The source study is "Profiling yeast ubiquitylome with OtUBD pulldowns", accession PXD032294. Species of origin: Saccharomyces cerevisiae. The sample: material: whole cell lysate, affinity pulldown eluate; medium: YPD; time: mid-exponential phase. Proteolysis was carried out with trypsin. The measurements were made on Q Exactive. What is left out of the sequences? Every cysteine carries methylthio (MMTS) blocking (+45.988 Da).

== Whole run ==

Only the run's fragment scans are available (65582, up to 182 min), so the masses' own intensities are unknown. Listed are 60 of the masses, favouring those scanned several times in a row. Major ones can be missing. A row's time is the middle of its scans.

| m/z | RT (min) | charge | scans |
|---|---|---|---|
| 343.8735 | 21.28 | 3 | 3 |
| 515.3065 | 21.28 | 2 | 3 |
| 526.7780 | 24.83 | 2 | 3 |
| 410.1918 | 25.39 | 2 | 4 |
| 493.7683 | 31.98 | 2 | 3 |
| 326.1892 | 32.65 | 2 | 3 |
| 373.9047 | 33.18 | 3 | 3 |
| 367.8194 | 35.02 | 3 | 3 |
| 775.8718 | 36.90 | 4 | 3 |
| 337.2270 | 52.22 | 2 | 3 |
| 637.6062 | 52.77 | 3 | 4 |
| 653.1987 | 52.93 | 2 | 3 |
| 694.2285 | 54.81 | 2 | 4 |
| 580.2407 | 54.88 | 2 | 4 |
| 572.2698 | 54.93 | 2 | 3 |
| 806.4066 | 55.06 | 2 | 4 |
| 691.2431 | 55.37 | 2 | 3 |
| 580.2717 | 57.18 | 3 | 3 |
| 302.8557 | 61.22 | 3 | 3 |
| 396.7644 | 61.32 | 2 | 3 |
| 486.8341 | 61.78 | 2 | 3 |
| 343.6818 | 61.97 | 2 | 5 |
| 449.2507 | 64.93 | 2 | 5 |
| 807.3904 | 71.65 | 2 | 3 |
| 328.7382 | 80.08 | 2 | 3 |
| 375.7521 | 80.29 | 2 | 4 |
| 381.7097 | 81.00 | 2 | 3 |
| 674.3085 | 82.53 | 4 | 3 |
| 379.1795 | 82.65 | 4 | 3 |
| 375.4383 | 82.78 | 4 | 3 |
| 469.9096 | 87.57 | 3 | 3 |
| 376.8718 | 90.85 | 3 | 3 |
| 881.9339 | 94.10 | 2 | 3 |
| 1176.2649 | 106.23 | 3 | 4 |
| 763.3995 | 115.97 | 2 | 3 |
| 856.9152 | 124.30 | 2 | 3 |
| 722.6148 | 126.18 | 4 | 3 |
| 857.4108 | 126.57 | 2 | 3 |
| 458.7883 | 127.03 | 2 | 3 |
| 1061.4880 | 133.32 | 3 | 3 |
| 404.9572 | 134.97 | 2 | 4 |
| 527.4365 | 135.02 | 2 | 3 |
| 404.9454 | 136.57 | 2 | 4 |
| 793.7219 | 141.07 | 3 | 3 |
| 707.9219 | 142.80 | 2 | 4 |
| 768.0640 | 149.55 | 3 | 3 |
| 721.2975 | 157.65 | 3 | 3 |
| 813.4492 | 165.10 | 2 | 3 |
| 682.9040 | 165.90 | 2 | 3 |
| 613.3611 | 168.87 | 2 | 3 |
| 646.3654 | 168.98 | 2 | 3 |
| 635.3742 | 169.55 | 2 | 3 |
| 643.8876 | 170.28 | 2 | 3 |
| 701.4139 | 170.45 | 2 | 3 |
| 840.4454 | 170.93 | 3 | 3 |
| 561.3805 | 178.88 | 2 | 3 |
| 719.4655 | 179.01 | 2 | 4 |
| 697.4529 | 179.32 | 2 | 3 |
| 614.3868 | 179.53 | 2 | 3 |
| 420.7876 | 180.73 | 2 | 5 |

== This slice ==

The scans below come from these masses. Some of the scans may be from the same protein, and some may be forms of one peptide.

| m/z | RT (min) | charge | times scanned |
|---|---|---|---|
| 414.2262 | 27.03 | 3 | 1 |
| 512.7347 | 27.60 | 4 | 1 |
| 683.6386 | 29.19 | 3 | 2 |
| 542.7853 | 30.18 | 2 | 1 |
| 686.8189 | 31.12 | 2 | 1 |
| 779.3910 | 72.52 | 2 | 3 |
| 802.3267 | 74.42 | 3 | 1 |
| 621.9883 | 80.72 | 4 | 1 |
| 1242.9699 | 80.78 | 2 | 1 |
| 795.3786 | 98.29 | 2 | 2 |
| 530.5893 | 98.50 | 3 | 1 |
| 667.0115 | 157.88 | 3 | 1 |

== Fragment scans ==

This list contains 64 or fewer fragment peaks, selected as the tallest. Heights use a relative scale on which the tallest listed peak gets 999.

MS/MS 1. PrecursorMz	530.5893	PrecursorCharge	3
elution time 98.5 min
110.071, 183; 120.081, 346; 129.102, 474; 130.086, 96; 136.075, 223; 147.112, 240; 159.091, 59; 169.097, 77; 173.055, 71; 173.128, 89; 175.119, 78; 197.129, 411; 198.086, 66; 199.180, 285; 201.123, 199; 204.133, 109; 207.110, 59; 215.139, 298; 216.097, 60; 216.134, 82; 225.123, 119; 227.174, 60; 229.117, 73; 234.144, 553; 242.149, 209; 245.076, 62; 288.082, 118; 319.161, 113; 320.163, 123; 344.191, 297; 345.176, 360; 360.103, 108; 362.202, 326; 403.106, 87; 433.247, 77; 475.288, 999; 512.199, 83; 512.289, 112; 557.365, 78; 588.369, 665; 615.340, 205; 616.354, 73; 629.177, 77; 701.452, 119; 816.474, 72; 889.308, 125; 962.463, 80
Explained peaks:
- 147.112: y(1)
- 234.144: y(2)
- 362.202: y(3)
- 475.288: y(4)
- 588.369: y(5)
- 701.452: y(6)
- 816.474: y(7)
- 889.308: b(8)
- 129.102: y(1)-H2O
- 130.086: y(1)-NH3
- 216.134: y(2)-H2O
- 344.191: y(3)-H2O
- 345.176: y(3)-NH3
- 225.123: b(2)-H2O
- 512.199: b(5)-H2O
- 215.139: a(2)
- 173.055: int(GD)
- 198.086: int(QS-H2O)
- 199.180: int(LL-CO)
- 201.123: int(DL-CO)
- 216.097: int(QS)
- 227.174: int(LL)
- 229.117: int(DL)
- 242.149: int(IQ)
- 245.076: int(DE)
- 288.082: int(GDD)
- 360.103: int(DDE)
- 403.106: int(GDDD)
Leading candidate: ELGDDDEDLLIQSK - almost certain
Protein: Transcriptional activator of sulfur metabolism MET4 (MET4, P32389)

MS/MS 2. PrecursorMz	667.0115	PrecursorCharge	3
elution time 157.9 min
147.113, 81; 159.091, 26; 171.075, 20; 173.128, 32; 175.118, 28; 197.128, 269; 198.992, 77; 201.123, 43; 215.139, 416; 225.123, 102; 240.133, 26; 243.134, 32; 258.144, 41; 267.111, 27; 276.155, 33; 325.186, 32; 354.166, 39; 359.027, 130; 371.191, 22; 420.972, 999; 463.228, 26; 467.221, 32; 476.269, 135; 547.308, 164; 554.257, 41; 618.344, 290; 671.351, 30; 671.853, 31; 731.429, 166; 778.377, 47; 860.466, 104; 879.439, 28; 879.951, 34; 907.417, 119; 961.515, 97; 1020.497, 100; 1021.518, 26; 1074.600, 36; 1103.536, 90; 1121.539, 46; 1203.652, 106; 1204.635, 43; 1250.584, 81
Explained peaks:
- 147.113: y(1)
- 276.155: y(2)
- 476.269: y(4)
- 547.308: y(5)
- 618.344: y(6)
- 731.429: y(7)
- 860.466: y(8)
- 961.515: y(9)
- 1074.600: y(10)
- 1203.652: y(11)
- 243.134: b(2)
- 258.144: y(2)-H2O
- 225.123: b(2)-H2O
- 354.166: b(3)-H2O
- 778.377: b(7)-H2O
- 907.417: b(8)-H2O
- 1020.497: b(9)-H2O
- 1121.539: b(10)-H2O
- 1250.584: b(11)-H2O
- 215.139: a(2)
- 173.128: int(SI-CO)
- 201.123: int(SI)
- 267.111: int(HE)
- 467.221: int(SIHE)
Leading candidate: ELESSIHELTEIAASLQ[Deamidated]K - almost certain
Protein: Transcriptional activator of sulfur metabolism MET4 (MET4, P32389)

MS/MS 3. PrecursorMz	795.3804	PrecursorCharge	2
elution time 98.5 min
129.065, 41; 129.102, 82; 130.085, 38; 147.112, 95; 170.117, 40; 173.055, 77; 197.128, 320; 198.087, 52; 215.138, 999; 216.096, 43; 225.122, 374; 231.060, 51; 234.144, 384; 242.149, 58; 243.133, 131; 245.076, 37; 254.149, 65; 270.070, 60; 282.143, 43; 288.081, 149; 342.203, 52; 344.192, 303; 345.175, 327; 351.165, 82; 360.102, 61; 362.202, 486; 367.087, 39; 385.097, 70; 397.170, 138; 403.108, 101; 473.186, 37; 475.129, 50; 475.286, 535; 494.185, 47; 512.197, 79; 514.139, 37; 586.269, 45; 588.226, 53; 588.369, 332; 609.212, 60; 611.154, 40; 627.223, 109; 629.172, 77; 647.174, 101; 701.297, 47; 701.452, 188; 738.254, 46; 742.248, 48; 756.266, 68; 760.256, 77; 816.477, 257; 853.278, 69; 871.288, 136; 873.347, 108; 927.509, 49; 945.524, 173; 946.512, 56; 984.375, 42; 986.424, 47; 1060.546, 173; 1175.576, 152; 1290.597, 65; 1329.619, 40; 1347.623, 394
Same neutral mass as scan 1, at another charge and at about the same time. Recurring here: scan 1's y(1), y(2), y(3), y(4), y(5), y(6) and y(7).
Explained peaks:
- 147.112: y(1)
- 234.144: y(2)
- 362.202: y(3)
- 475.286: y(4)
- 588.369: y(5)
- 701.452: y(6)
- 816.477: y(7)
- 945.524: y(8)
- 1060.546: y(9)
- 1175.576: y(10)
- 1290.597: y(11)
- 1347.623: y(12)
- 243.133: b(2)
- 129.102: y(1)-H2O
- 130.085: y(1)-NH3
- 344.192: y(3)-H2O
- 345.175: y(3)-NH3
- 927.509: y(8)-H2O
- 1329.619: y(12)-H2O
- 225.122: b(2)-H2O
- 282.143: b(3)-H2O
- 397.170: b(4)-H2O
- 512.197: b(5)-H2O
- 627.223: b(6)-H2O
- 756.266: b(7)-H2O
- 871.288: b(8)-H2O
- 984.375: b(9)-H2O
- 215.138: a(2)
- 173.055: int(GD)
- 198.087: int(QS-H2O)
- 216.096: int(QS)
- 231.060: int(DD)
- 242.149: int(IQ)
- 245.076: int(DE)
- 288.081: int(GDD)
- 342.203: int(DLL)
- 360.102: int(DDE)
- 403.108: int(GDDD)
- 473.186: int(DEDL)
- 475.129: int(DDDE)
Leading candidate: ELGDDDEDLLIQSK - almost certain
Protein: Transcriptional activator of sulfur metabolism MET4 (MET4, P32389)

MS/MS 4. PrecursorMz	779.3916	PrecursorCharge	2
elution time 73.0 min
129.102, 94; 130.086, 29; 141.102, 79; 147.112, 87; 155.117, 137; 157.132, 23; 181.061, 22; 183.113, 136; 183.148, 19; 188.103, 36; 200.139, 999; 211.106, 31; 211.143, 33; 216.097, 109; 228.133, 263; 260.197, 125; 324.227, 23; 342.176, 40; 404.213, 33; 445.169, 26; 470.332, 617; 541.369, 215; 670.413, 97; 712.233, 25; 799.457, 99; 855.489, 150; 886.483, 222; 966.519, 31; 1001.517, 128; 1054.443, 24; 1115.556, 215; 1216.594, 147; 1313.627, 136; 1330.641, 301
Explained peaks:
- 147.112: y(1)
- 260.197: y(2)
- 470.332: y(4)
- 541.369: y(5)
- 670.413: y(6)
- 799.457: y(7)
- 886.483: y(8)
- 1001.517: y(9)
- 1115.556: y(10)
- 1216.594: y(11)
- 1330.641: y(12)
- 228.133: b(2)
- 342.176: b(3)
- 129.102: y(1)-H2O
- 130.086: y(1)-NH3
- 1313.627: y(12)-NH3
- 211.106: b(2)-NH3
- 200.139: a(2)
- 183.148: int(PI-CO)
- 188.103: int(NT-CO)
- 211.143: int(PI)
- 216.097: int(NT)
- 324.227: int(PIL)
- 445.169: int(NTND)
Leading candidate: NINTNDSQ[Deamidated]EAPILK - almost certain
Protein: Transcriptional activator of sulfur metabolism MET4 (MET4, P32389)

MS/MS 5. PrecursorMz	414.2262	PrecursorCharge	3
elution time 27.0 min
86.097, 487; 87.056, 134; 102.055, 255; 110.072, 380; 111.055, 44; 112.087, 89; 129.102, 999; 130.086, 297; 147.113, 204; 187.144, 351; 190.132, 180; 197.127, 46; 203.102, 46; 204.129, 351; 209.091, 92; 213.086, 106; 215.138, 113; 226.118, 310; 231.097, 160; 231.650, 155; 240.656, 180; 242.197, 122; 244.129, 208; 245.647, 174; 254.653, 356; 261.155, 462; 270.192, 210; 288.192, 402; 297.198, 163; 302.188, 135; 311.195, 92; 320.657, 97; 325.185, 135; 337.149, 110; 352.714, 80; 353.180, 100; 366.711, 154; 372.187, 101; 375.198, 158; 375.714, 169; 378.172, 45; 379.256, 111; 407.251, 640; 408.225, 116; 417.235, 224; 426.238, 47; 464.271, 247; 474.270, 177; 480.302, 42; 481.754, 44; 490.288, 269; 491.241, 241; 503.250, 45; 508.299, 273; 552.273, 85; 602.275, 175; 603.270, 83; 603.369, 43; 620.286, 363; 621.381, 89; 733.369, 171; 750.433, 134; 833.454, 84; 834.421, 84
Explained peaks:
- 147.113: y(1)
- 261.155: y(2)
- 491.241: y(4)
- 620.286: y(5)
- 733.369: y(6)
- 834.421: y(7)
- 270.192: b(2)
- 407.251: b(3)
- 204.129: b(3) 2+
- 508.299: b(4)
- 254.653: b(4) 2+
- 621.381: b(5)
- 311.195: b(5) 2+
- 750.433: b(6)
- 375.714: b(6) 2+
- 426.238: b(7) 2+
- 129.102: y(1)-H2O
- 130.086: y(1)-NH3
- 244.129: y(2)-NH3
- 372.187: y(3)-H2O
- 602.275: y(5)-H2O
- 490.288: b(4)-H2O
- 245.647: b(4)-H2O 2+
- 603.369: b(5)-H2O
- 302.188: b(5)-H2O 2+
- 366.711: b(6)-H2O 2+
- 833.454: b(7)-H2O
- 417.235: b(7)-H2O 2+
- 481.754: b(8)-H2O 2+
- 242.197: a(2)
- 379.256: a(3)
- 480.302: a(4)
- 408.225: precursor-H2O 3+
- 187.144: int(TL-CO)
- 197.127: int(TL-H2O)
- 203.102: int(ET-CO)
- 213.086: int(ET-H2O)
- 215.138: int(TL)
- 231.097: int(ET)
- 86.097: imm L/I
- 87.056: imm N
- 102.055: imm E
- 110.072: imm H
- 112.087: imm R-NH3
Leading candidate: RIHTLETENK - almost certain
Protein: Transcriptional activator of sulfur metabolism MET4 (MET4, P32389)

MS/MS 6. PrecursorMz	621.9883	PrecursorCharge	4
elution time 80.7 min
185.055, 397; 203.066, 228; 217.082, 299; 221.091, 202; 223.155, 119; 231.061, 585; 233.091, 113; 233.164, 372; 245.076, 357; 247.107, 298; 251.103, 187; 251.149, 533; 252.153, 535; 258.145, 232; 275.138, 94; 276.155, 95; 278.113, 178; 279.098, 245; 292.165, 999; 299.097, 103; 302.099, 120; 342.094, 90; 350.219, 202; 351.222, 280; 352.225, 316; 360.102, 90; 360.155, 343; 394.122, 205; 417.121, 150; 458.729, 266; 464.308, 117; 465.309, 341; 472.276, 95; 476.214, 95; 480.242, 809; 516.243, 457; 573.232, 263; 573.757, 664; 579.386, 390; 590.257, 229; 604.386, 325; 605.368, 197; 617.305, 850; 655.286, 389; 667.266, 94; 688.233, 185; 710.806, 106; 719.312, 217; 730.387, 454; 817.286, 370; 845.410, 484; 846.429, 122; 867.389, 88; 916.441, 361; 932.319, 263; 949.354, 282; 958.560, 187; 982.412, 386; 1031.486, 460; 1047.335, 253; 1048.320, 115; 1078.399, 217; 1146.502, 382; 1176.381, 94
Explained peaks:
- 276.155: y(2)
- 480.242: y(4)
- 617.305: y(5)
- 730.387: y(6)
- 845.410: y(7)
- 916.441: y(8)
- 458.729: y(8) 2+
- 1031.486: y(9)
- 516.243: y(9) 2+
- 1146.502: y(10)
- 573.757: y(10) 2+
- 655.286: y(11) 2+
- 292.165: b(2)
- 688.233: b(5)
- 817.286: b(6)
- 1047.335: b(8)
- 1176.381: b(9)
- 258.145: y(2)-H2O
- 710.806: y(12)-H2O 2+
- 275.138: b(2)-NH3
- 476.214: b(4)-H3PO4
- 590.257: b(5)-H3PO4
- 360.155: b(6)-H3PO4 2+
- 949.354: b(8)-H3PO4
- 1078.399: b(9)-H3PO4
- 203.066: int(DD-CO)
- 217.082: int(ED-CO)
- 223.155: int(LH-CO)
- 231.061: int(DD)
- 245.076: int(ED)
- 251.103: int(YD-CO)
- 251.149: int(LH)
- 279.098: int(YD)
- 302.099: int(DDA)
- 342.094: int(EDD-H2O)
- 360.102: int(EDD)
- 394.122: int(YDD)
Leading candidate: KYS[Phospho]DNEDDEYDDADLHGFEK - almost certain
Protein: Transcriptional activator of sulfur metabolism MET4 (MET4, P32389)

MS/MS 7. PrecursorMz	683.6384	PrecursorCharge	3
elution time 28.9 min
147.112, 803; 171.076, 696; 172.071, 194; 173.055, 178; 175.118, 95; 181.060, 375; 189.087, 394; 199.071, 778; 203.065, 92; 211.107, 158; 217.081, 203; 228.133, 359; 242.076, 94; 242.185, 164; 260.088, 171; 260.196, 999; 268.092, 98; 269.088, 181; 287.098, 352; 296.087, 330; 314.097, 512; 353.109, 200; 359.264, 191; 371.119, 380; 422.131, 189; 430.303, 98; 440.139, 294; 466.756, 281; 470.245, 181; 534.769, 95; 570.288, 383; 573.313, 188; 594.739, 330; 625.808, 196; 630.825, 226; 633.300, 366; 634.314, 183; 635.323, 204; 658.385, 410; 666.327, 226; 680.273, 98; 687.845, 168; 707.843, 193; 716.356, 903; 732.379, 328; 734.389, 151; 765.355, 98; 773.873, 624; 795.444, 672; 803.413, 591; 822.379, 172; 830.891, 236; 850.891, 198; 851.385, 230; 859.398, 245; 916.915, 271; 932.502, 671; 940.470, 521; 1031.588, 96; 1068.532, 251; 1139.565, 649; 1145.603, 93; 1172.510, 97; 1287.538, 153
Explained peaks:
- 147.112: y(1)
- 260.196: y(2)
- 359.264: y(3)
- 430.303: y(4)
- 658.385: y(6)
- 795.444: y(7)
- 932.502: y(8)
- 466.756: y(8) 2+
- 1145.603: y(10)
- 573.313: y(10) 2+
- 630.825: y(11) 2+
- 687.845: y(12) 2+
- 716.356: y(13) 2+
- 773.873: y(14) 2+
- 830.891: y(15) 2+
- 859.398: y(16) 2+
- 916.915: y(17) 2+
- 217.081: b(2)
- 242.185: y(2)-H2O
- 707.843: y(13)-NH3 2+
- 765.355: y(14)-NH3 2+
- 822.379: y(15)-NH3 2+
- 850.891: y(16)-NH3 2+
- 199.071: b(2)-H2O
- 314.097: b(3)-H2O
- 371.119: b(4)-H2O
- 189.087: a(2)
- 172.071: int(GN)
- 173.055: int(DG)
- 203.065: int(SD)
- 242.076: int(SDG-H2O)
- 260.088: int(SDG)
- 287.098: int(DGN)
- 851.385: y(16)-NH3 2+ 13C
Leading candidate: ESDGNN[Deamidated]GNDNVHHNNAVIK - almost certain
Protein: Transcriptional activator of sulfur metabolism MET4 (MET4, P32389)

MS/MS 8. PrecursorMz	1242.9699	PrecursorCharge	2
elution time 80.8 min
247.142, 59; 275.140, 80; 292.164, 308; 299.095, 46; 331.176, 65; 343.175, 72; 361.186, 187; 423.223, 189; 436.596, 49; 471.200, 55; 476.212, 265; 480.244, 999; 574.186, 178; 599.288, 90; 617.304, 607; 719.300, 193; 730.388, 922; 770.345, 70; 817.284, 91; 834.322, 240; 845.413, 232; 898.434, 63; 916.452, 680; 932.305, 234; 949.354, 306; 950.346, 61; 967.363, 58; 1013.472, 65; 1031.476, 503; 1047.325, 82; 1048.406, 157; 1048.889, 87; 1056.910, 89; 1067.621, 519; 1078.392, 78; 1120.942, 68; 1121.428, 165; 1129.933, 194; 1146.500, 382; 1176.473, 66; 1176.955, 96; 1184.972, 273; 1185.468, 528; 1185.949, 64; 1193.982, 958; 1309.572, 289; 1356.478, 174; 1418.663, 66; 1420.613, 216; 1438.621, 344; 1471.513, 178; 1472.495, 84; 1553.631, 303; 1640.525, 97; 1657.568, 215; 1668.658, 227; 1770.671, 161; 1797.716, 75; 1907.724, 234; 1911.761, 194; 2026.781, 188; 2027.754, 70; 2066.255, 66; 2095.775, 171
The same neutral mass as scan 6, at another charge and at about the same time. The peaks in common include that scan's b(8), y(4), y(5), y(6), y(7), y(8), y(9) and y(10).
Explained peaks:
- 423.223: y(3)
- 480.244: y(4)
- 617.304: y(5)
- 730.388: y(6)
- 845.413: y(7)
- 916.452: y(8)
- 1031.476: y(9)
- 1146.500: y(10)
- 1309.572: y(11)
- 1438.621: y(12)
- 1553.631: y(13)
- 1668.658: y(14)
- 1797.716: y(15)
- 1911.761: y(16)
- 2026.781: y(17)
- 292.164: b(2)
- 574.186: b(4)
- 817.284: b(6)
- 932.305: b(7)
- 1047.325: b(8)
- 1640.525: b(13)
- 599.288: y(5)-H2O
- 898.434: y(8)-H2O
- 1013.472: y(9)-H2O
- 1420.613: y(12)-H2O
- 2095.775: y(18)-H3PO4
- 1048.406: y(18)-H3PO4 2+
- 1129.933: y(19)-H3PO4 2+
- 275.140: b(2)-NH3
- 361.186: b(3)-H3PO4
- 476.212: b(4)-H3PO4
- 719.300: b(6)-H3PO4
- 834.322: b(7)-H3PO4
- 949.354: b(8)-H3PO4
- 1078.392: b(9)-H3PO4
- 1356.478: b(11)-H3PO4
- 1471.513: b(12)-H3PO4
- 1657.568: b(14)-H3PO4
- 1770.671: b(15)-H3PO4
- 1907.724: b(16)-H3PO4
- 1120.942: b(19)-H3PO4 2+
- 1193.982: precursor-H3PO4 2+
- 471.200: int(HGFE)
Leading candidate: KYS[Phospho]DNEDDEYDDADLHGFEK - almost certain
Protein: Transcriptional activator of sulfur metabolism MET4 (MET4, P32389)

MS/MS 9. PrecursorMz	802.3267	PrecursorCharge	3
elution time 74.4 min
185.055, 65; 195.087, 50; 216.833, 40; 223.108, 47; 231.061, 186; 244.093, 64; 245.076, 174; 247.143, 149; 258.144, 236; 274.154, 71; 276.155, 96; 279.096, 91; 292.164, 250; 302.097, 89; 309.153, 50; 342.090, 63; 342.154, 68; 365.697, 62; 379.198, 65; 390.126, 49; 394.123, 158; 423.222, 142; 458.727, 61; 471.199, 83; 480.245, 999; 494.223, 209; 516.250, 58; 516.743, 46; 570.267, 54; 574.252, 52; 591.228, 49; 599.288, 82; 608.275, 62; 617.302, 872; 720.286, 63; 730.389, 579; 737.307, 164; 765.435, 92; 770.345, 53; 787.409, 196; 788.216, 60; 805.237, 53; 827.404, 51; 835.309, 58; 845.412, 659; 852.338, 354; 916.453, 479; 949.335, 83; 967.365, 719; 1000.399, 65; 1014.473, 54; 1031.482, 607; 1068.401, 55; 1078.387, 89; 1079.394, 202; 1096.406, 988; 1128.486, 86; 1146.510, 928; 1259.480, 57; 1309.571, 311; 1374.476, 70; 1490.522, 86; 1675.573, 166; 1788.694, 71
Against scan 6, the neutral mass is about 79.97 Da lighter. Recurring here: that scan's y(5), y(6), y(7), y(8), y(8) 2+, y(9), y(9) 2+ and y(10). Shifted by that mass: that scan's b(5) to 608.275, b(6) to 737.307, b(8) to 967.365, b(9) to 1096.406.
Explained peaks:
- 276.155: y(2)
- 423.222: y(3)
- 480.245: y(4)
- 617.302: y(5)
- 309.153: y(5) 2+
- 730.389: y(6)
- 365.697: y(6) 2+
- 845.412: y(7)
- 916.453: y(8)
- 458.727: y(8) 2+
- 1031.482: y(9)
- 516.250: y(9) 2+
- 1146.510: y(10)
- 1309.571: y(11)
- 292.164: b(2)
- 379.198: b(3)
- 494.223: b(4)
- 608.275: b(5)
- 737.307: b(6)
- 852.338: b(7)
- 967.365: b(8)
- 1096.406: b(9)
- 1259.480: b(10)
- 1374.476: b(11)
- 1675.573: b(14)
- 1788.694: b(15)
- 258.144: y(2)-H2O
- 599.288: y(5)-H2O
- 827.404: y(7)-H2O
- 1128.486: y(10)-H2O
- 274.154: b(2)-H2O
- 720.286: b(6)-NH3
- 835.309: b(7)-NH3
- 949.335: b(8)-H2O
- 1078.387: b(9)-H2O
- 1079.394: b(9)-NH3
- 195.087: int(HG)
- 231.061: int(DD)
- 244.093: int(NE)
- 245.076: int(ED)
- 279.096: int(YD)
- 302.097: int(DDA)
- 342.154: int(HGF)
- 394.123: int(YDD)
- 471.199: int(HGFE)
Leading candidate: KYSDNEDDEYDDADLHGFEK - almost certain
Protein: Transcriptional activator of sulfur metabolism MET4 (MET4, P32389)

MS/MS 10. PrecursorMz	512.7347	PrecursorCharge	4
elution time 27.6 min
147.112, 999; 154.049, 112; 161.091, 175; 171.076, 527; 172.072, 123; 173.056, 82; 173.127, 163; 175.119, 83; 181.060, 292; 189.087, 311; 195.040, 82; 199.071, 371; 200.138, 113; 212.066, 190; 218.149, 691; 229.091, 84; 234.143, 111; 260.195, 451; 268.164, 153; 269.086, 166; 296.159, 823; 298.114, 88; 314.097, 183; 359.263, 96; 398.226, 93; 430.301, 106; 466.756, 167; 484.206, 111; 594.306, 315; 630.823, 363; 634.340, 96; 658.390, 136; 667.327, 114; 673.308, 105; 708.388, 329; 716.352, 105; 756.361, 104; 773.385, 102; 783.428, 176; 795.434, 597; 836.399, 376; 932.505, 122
Compared with scan 7, this peptide measures about 0.98 Da lighter. The peaks in common include scan 7's y(3), y(4), y(6), y(7), y(8), y(8) 2+, y(11) 2+ and y(13) 2+. Shifted by that mass, divided by the ion's charge: that scan's y(14) 2+ to 773.385.
Explained peaks:
- 147.112: y(1)
- 260.195: y(2)
- 359.263: y(3)
- 430.301: y(4)
- 658.390: y(6)
- 795.434: y(7)
- 398.226: y(7) 2+
- 932.505: y(8)
- 466.756: y(8) 2+
- 630.823: y(11) 2+
- 716.352: y(13) 2+
- 773.385: y(14) 2+
- 199.071: b(2)-H2O
- 314.097: b(3)-H2O
- 189.087: a(2)
- 172.072: int(GN)
- 173.056: int(DG)
- 229.091: int(NN)
Leading candidate: ESDGNNGNDNVHHNNAVIK - almost certain
Protein: Transcriptional activator of sulfur metabolism MET4 (MET4, P32389)

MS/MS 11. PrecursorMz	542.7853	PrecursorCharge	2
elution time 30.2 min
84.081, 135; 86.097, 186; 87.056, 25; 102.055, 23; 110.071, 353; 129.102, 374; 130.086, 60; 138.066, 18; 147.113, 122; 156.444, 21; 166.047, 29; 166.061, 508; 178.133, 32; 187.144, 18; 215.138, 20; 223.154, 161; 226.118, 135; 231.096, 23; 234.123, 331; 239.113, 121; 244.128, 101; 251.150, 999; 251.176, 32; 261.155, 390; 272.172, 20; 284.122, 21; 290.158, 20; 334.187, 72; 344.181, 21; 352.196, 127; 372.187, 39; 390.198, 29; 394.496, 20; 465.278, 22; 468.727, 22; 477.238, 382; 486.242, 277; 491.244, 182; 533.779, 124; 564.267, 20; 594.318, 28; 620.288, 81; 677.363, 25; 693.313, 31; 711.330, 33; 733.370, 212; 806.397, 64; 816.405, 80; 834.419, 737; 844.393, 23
Against scan 5, the neutral mass is about 156.10 Da lighter. Shared peaks include that scan's y(1), y(2), y(4), y(5), y(6) and y(7). Shifted by that mass: scan 5's b(3) to 251.150 (b(2) here), b(4) to 352.196 (b(3) here), b(5) to 465.278 (b(4) here), b(6) to 594.318 (b(5) here).
Explained peaks:
- 147.113: y(1)
- 261.155: y(2)
- 390.198: y(3)
- 491.244: y(4)
- 620.288: y(5)
- 733.370: y(6)
- 834.419: y(7)
- 486.242: y(8) 2+
- 251.150: b(2)
- 352.196: b(3)
- 465.278: b(4)
- 594.318: b(5)
- 129.102: y(1)-H2O
- 130.086: y(1)-NH3
- 244.128: y(2)-NH3
- 372.187: y(3)-H2O
- 816.405: y(7)-H2O
- 477.238: y(8)-H2O 2+
- 334.187: b(3)-H2O
- 677.363: b(6)-H2O
- 806.397: b(7)-H2O
- 223.154: a(2)
- 533.779: precursor-H2O 2+
- 187.144: int(TL-CO)
- 215.138: int(TL)
- 231.096: int(ET)
- 239.113: int(HT)
- 344.181: int(TLE)
- 84.081: imm K-NH3
- 86.097: imm L/I
- 87.056: imm N
- 102.055: imm E
- 110.071: imm H
Leading candidate: IHTLETENK - almost certain
Protein: Transcriptional activator of sulfur metabolism MET4 (MET4, P32389)

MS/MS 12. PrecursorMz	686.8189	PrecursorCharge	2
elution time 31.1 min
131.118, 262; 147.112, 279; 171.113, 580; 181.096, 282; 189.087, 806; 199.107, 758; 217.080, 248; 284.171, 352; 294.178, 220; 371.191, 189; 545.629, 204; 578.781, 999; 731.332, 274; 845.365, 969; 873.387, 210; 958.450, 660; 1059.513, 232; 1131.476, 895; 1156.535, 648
Explained peaks:
- 147.112: y(1)
- 284.171: y(2)
- 731.332: y(7)
- 845.365: y(8)
- 958.450: y(9)
- 1059.513: y(10)
- 578.781: y(11) 2+
- 217.080: b(2)
- 189.087: a(2)
- 171.113: int(PT-CO)
- 181.096: int(PT-H2O)
- 199.107: int(PT)
Leading candidate: SEPTLNASSSDHK - almost certain
Protein: Transcriptional activator of sulfur metabolism MET4 (MET4, P32389)

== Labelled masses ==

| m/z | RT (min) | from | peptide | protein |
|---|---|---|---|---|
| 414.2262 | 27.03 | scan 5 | RIHTLETENK | MET4 |
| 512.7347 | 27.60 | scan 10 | ESDGNNGNDNVHHNNAVIK | MET4 |
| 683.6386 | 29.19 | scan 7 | ESDGNN[Deamidated]GNDNVHHNNAVIK | MET4 |
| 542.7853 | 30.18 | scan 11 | IHTLETENK | MET4 |
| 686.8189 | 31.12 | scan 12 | SEPTLNASSSDHK | MET4 |
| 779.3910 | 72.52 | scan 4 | NINTNDSQ[Deamidated]EAPILK | MET4 |
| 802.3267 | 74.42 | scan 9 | KYSDNEDDEYDDADLHGFEK | MET4 |
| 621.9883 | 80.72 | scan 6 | KYS[Phospho]DNEDDEYDDADLHGFEK | MET4 |
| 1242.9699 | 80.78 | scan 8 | KYS[Phospho]DNEDDEYDDADLHGFEK | MET4 |
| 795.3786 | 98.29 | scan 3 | ELGDDDEDLLIQSK | MET4 |
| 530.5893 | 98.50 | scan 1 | ELGDDDEDLLIQSK | MET4 |
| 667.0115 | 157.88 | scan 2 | ELESSIHELTEIAASLQ[Deamidated]K | MET4 |

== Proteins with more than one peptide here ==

- Scans 1, 2, 3, 4, 5, 6, 7, 8, 9, 10, 11 and 12: 8 peptides of Transcriptional activator of sulfur metabolism MET4 (MET4, P32389). These scans cover residues 410-423, 496-514, 528-540, 562-581, 588-601 and 613-640 of its 672 residues.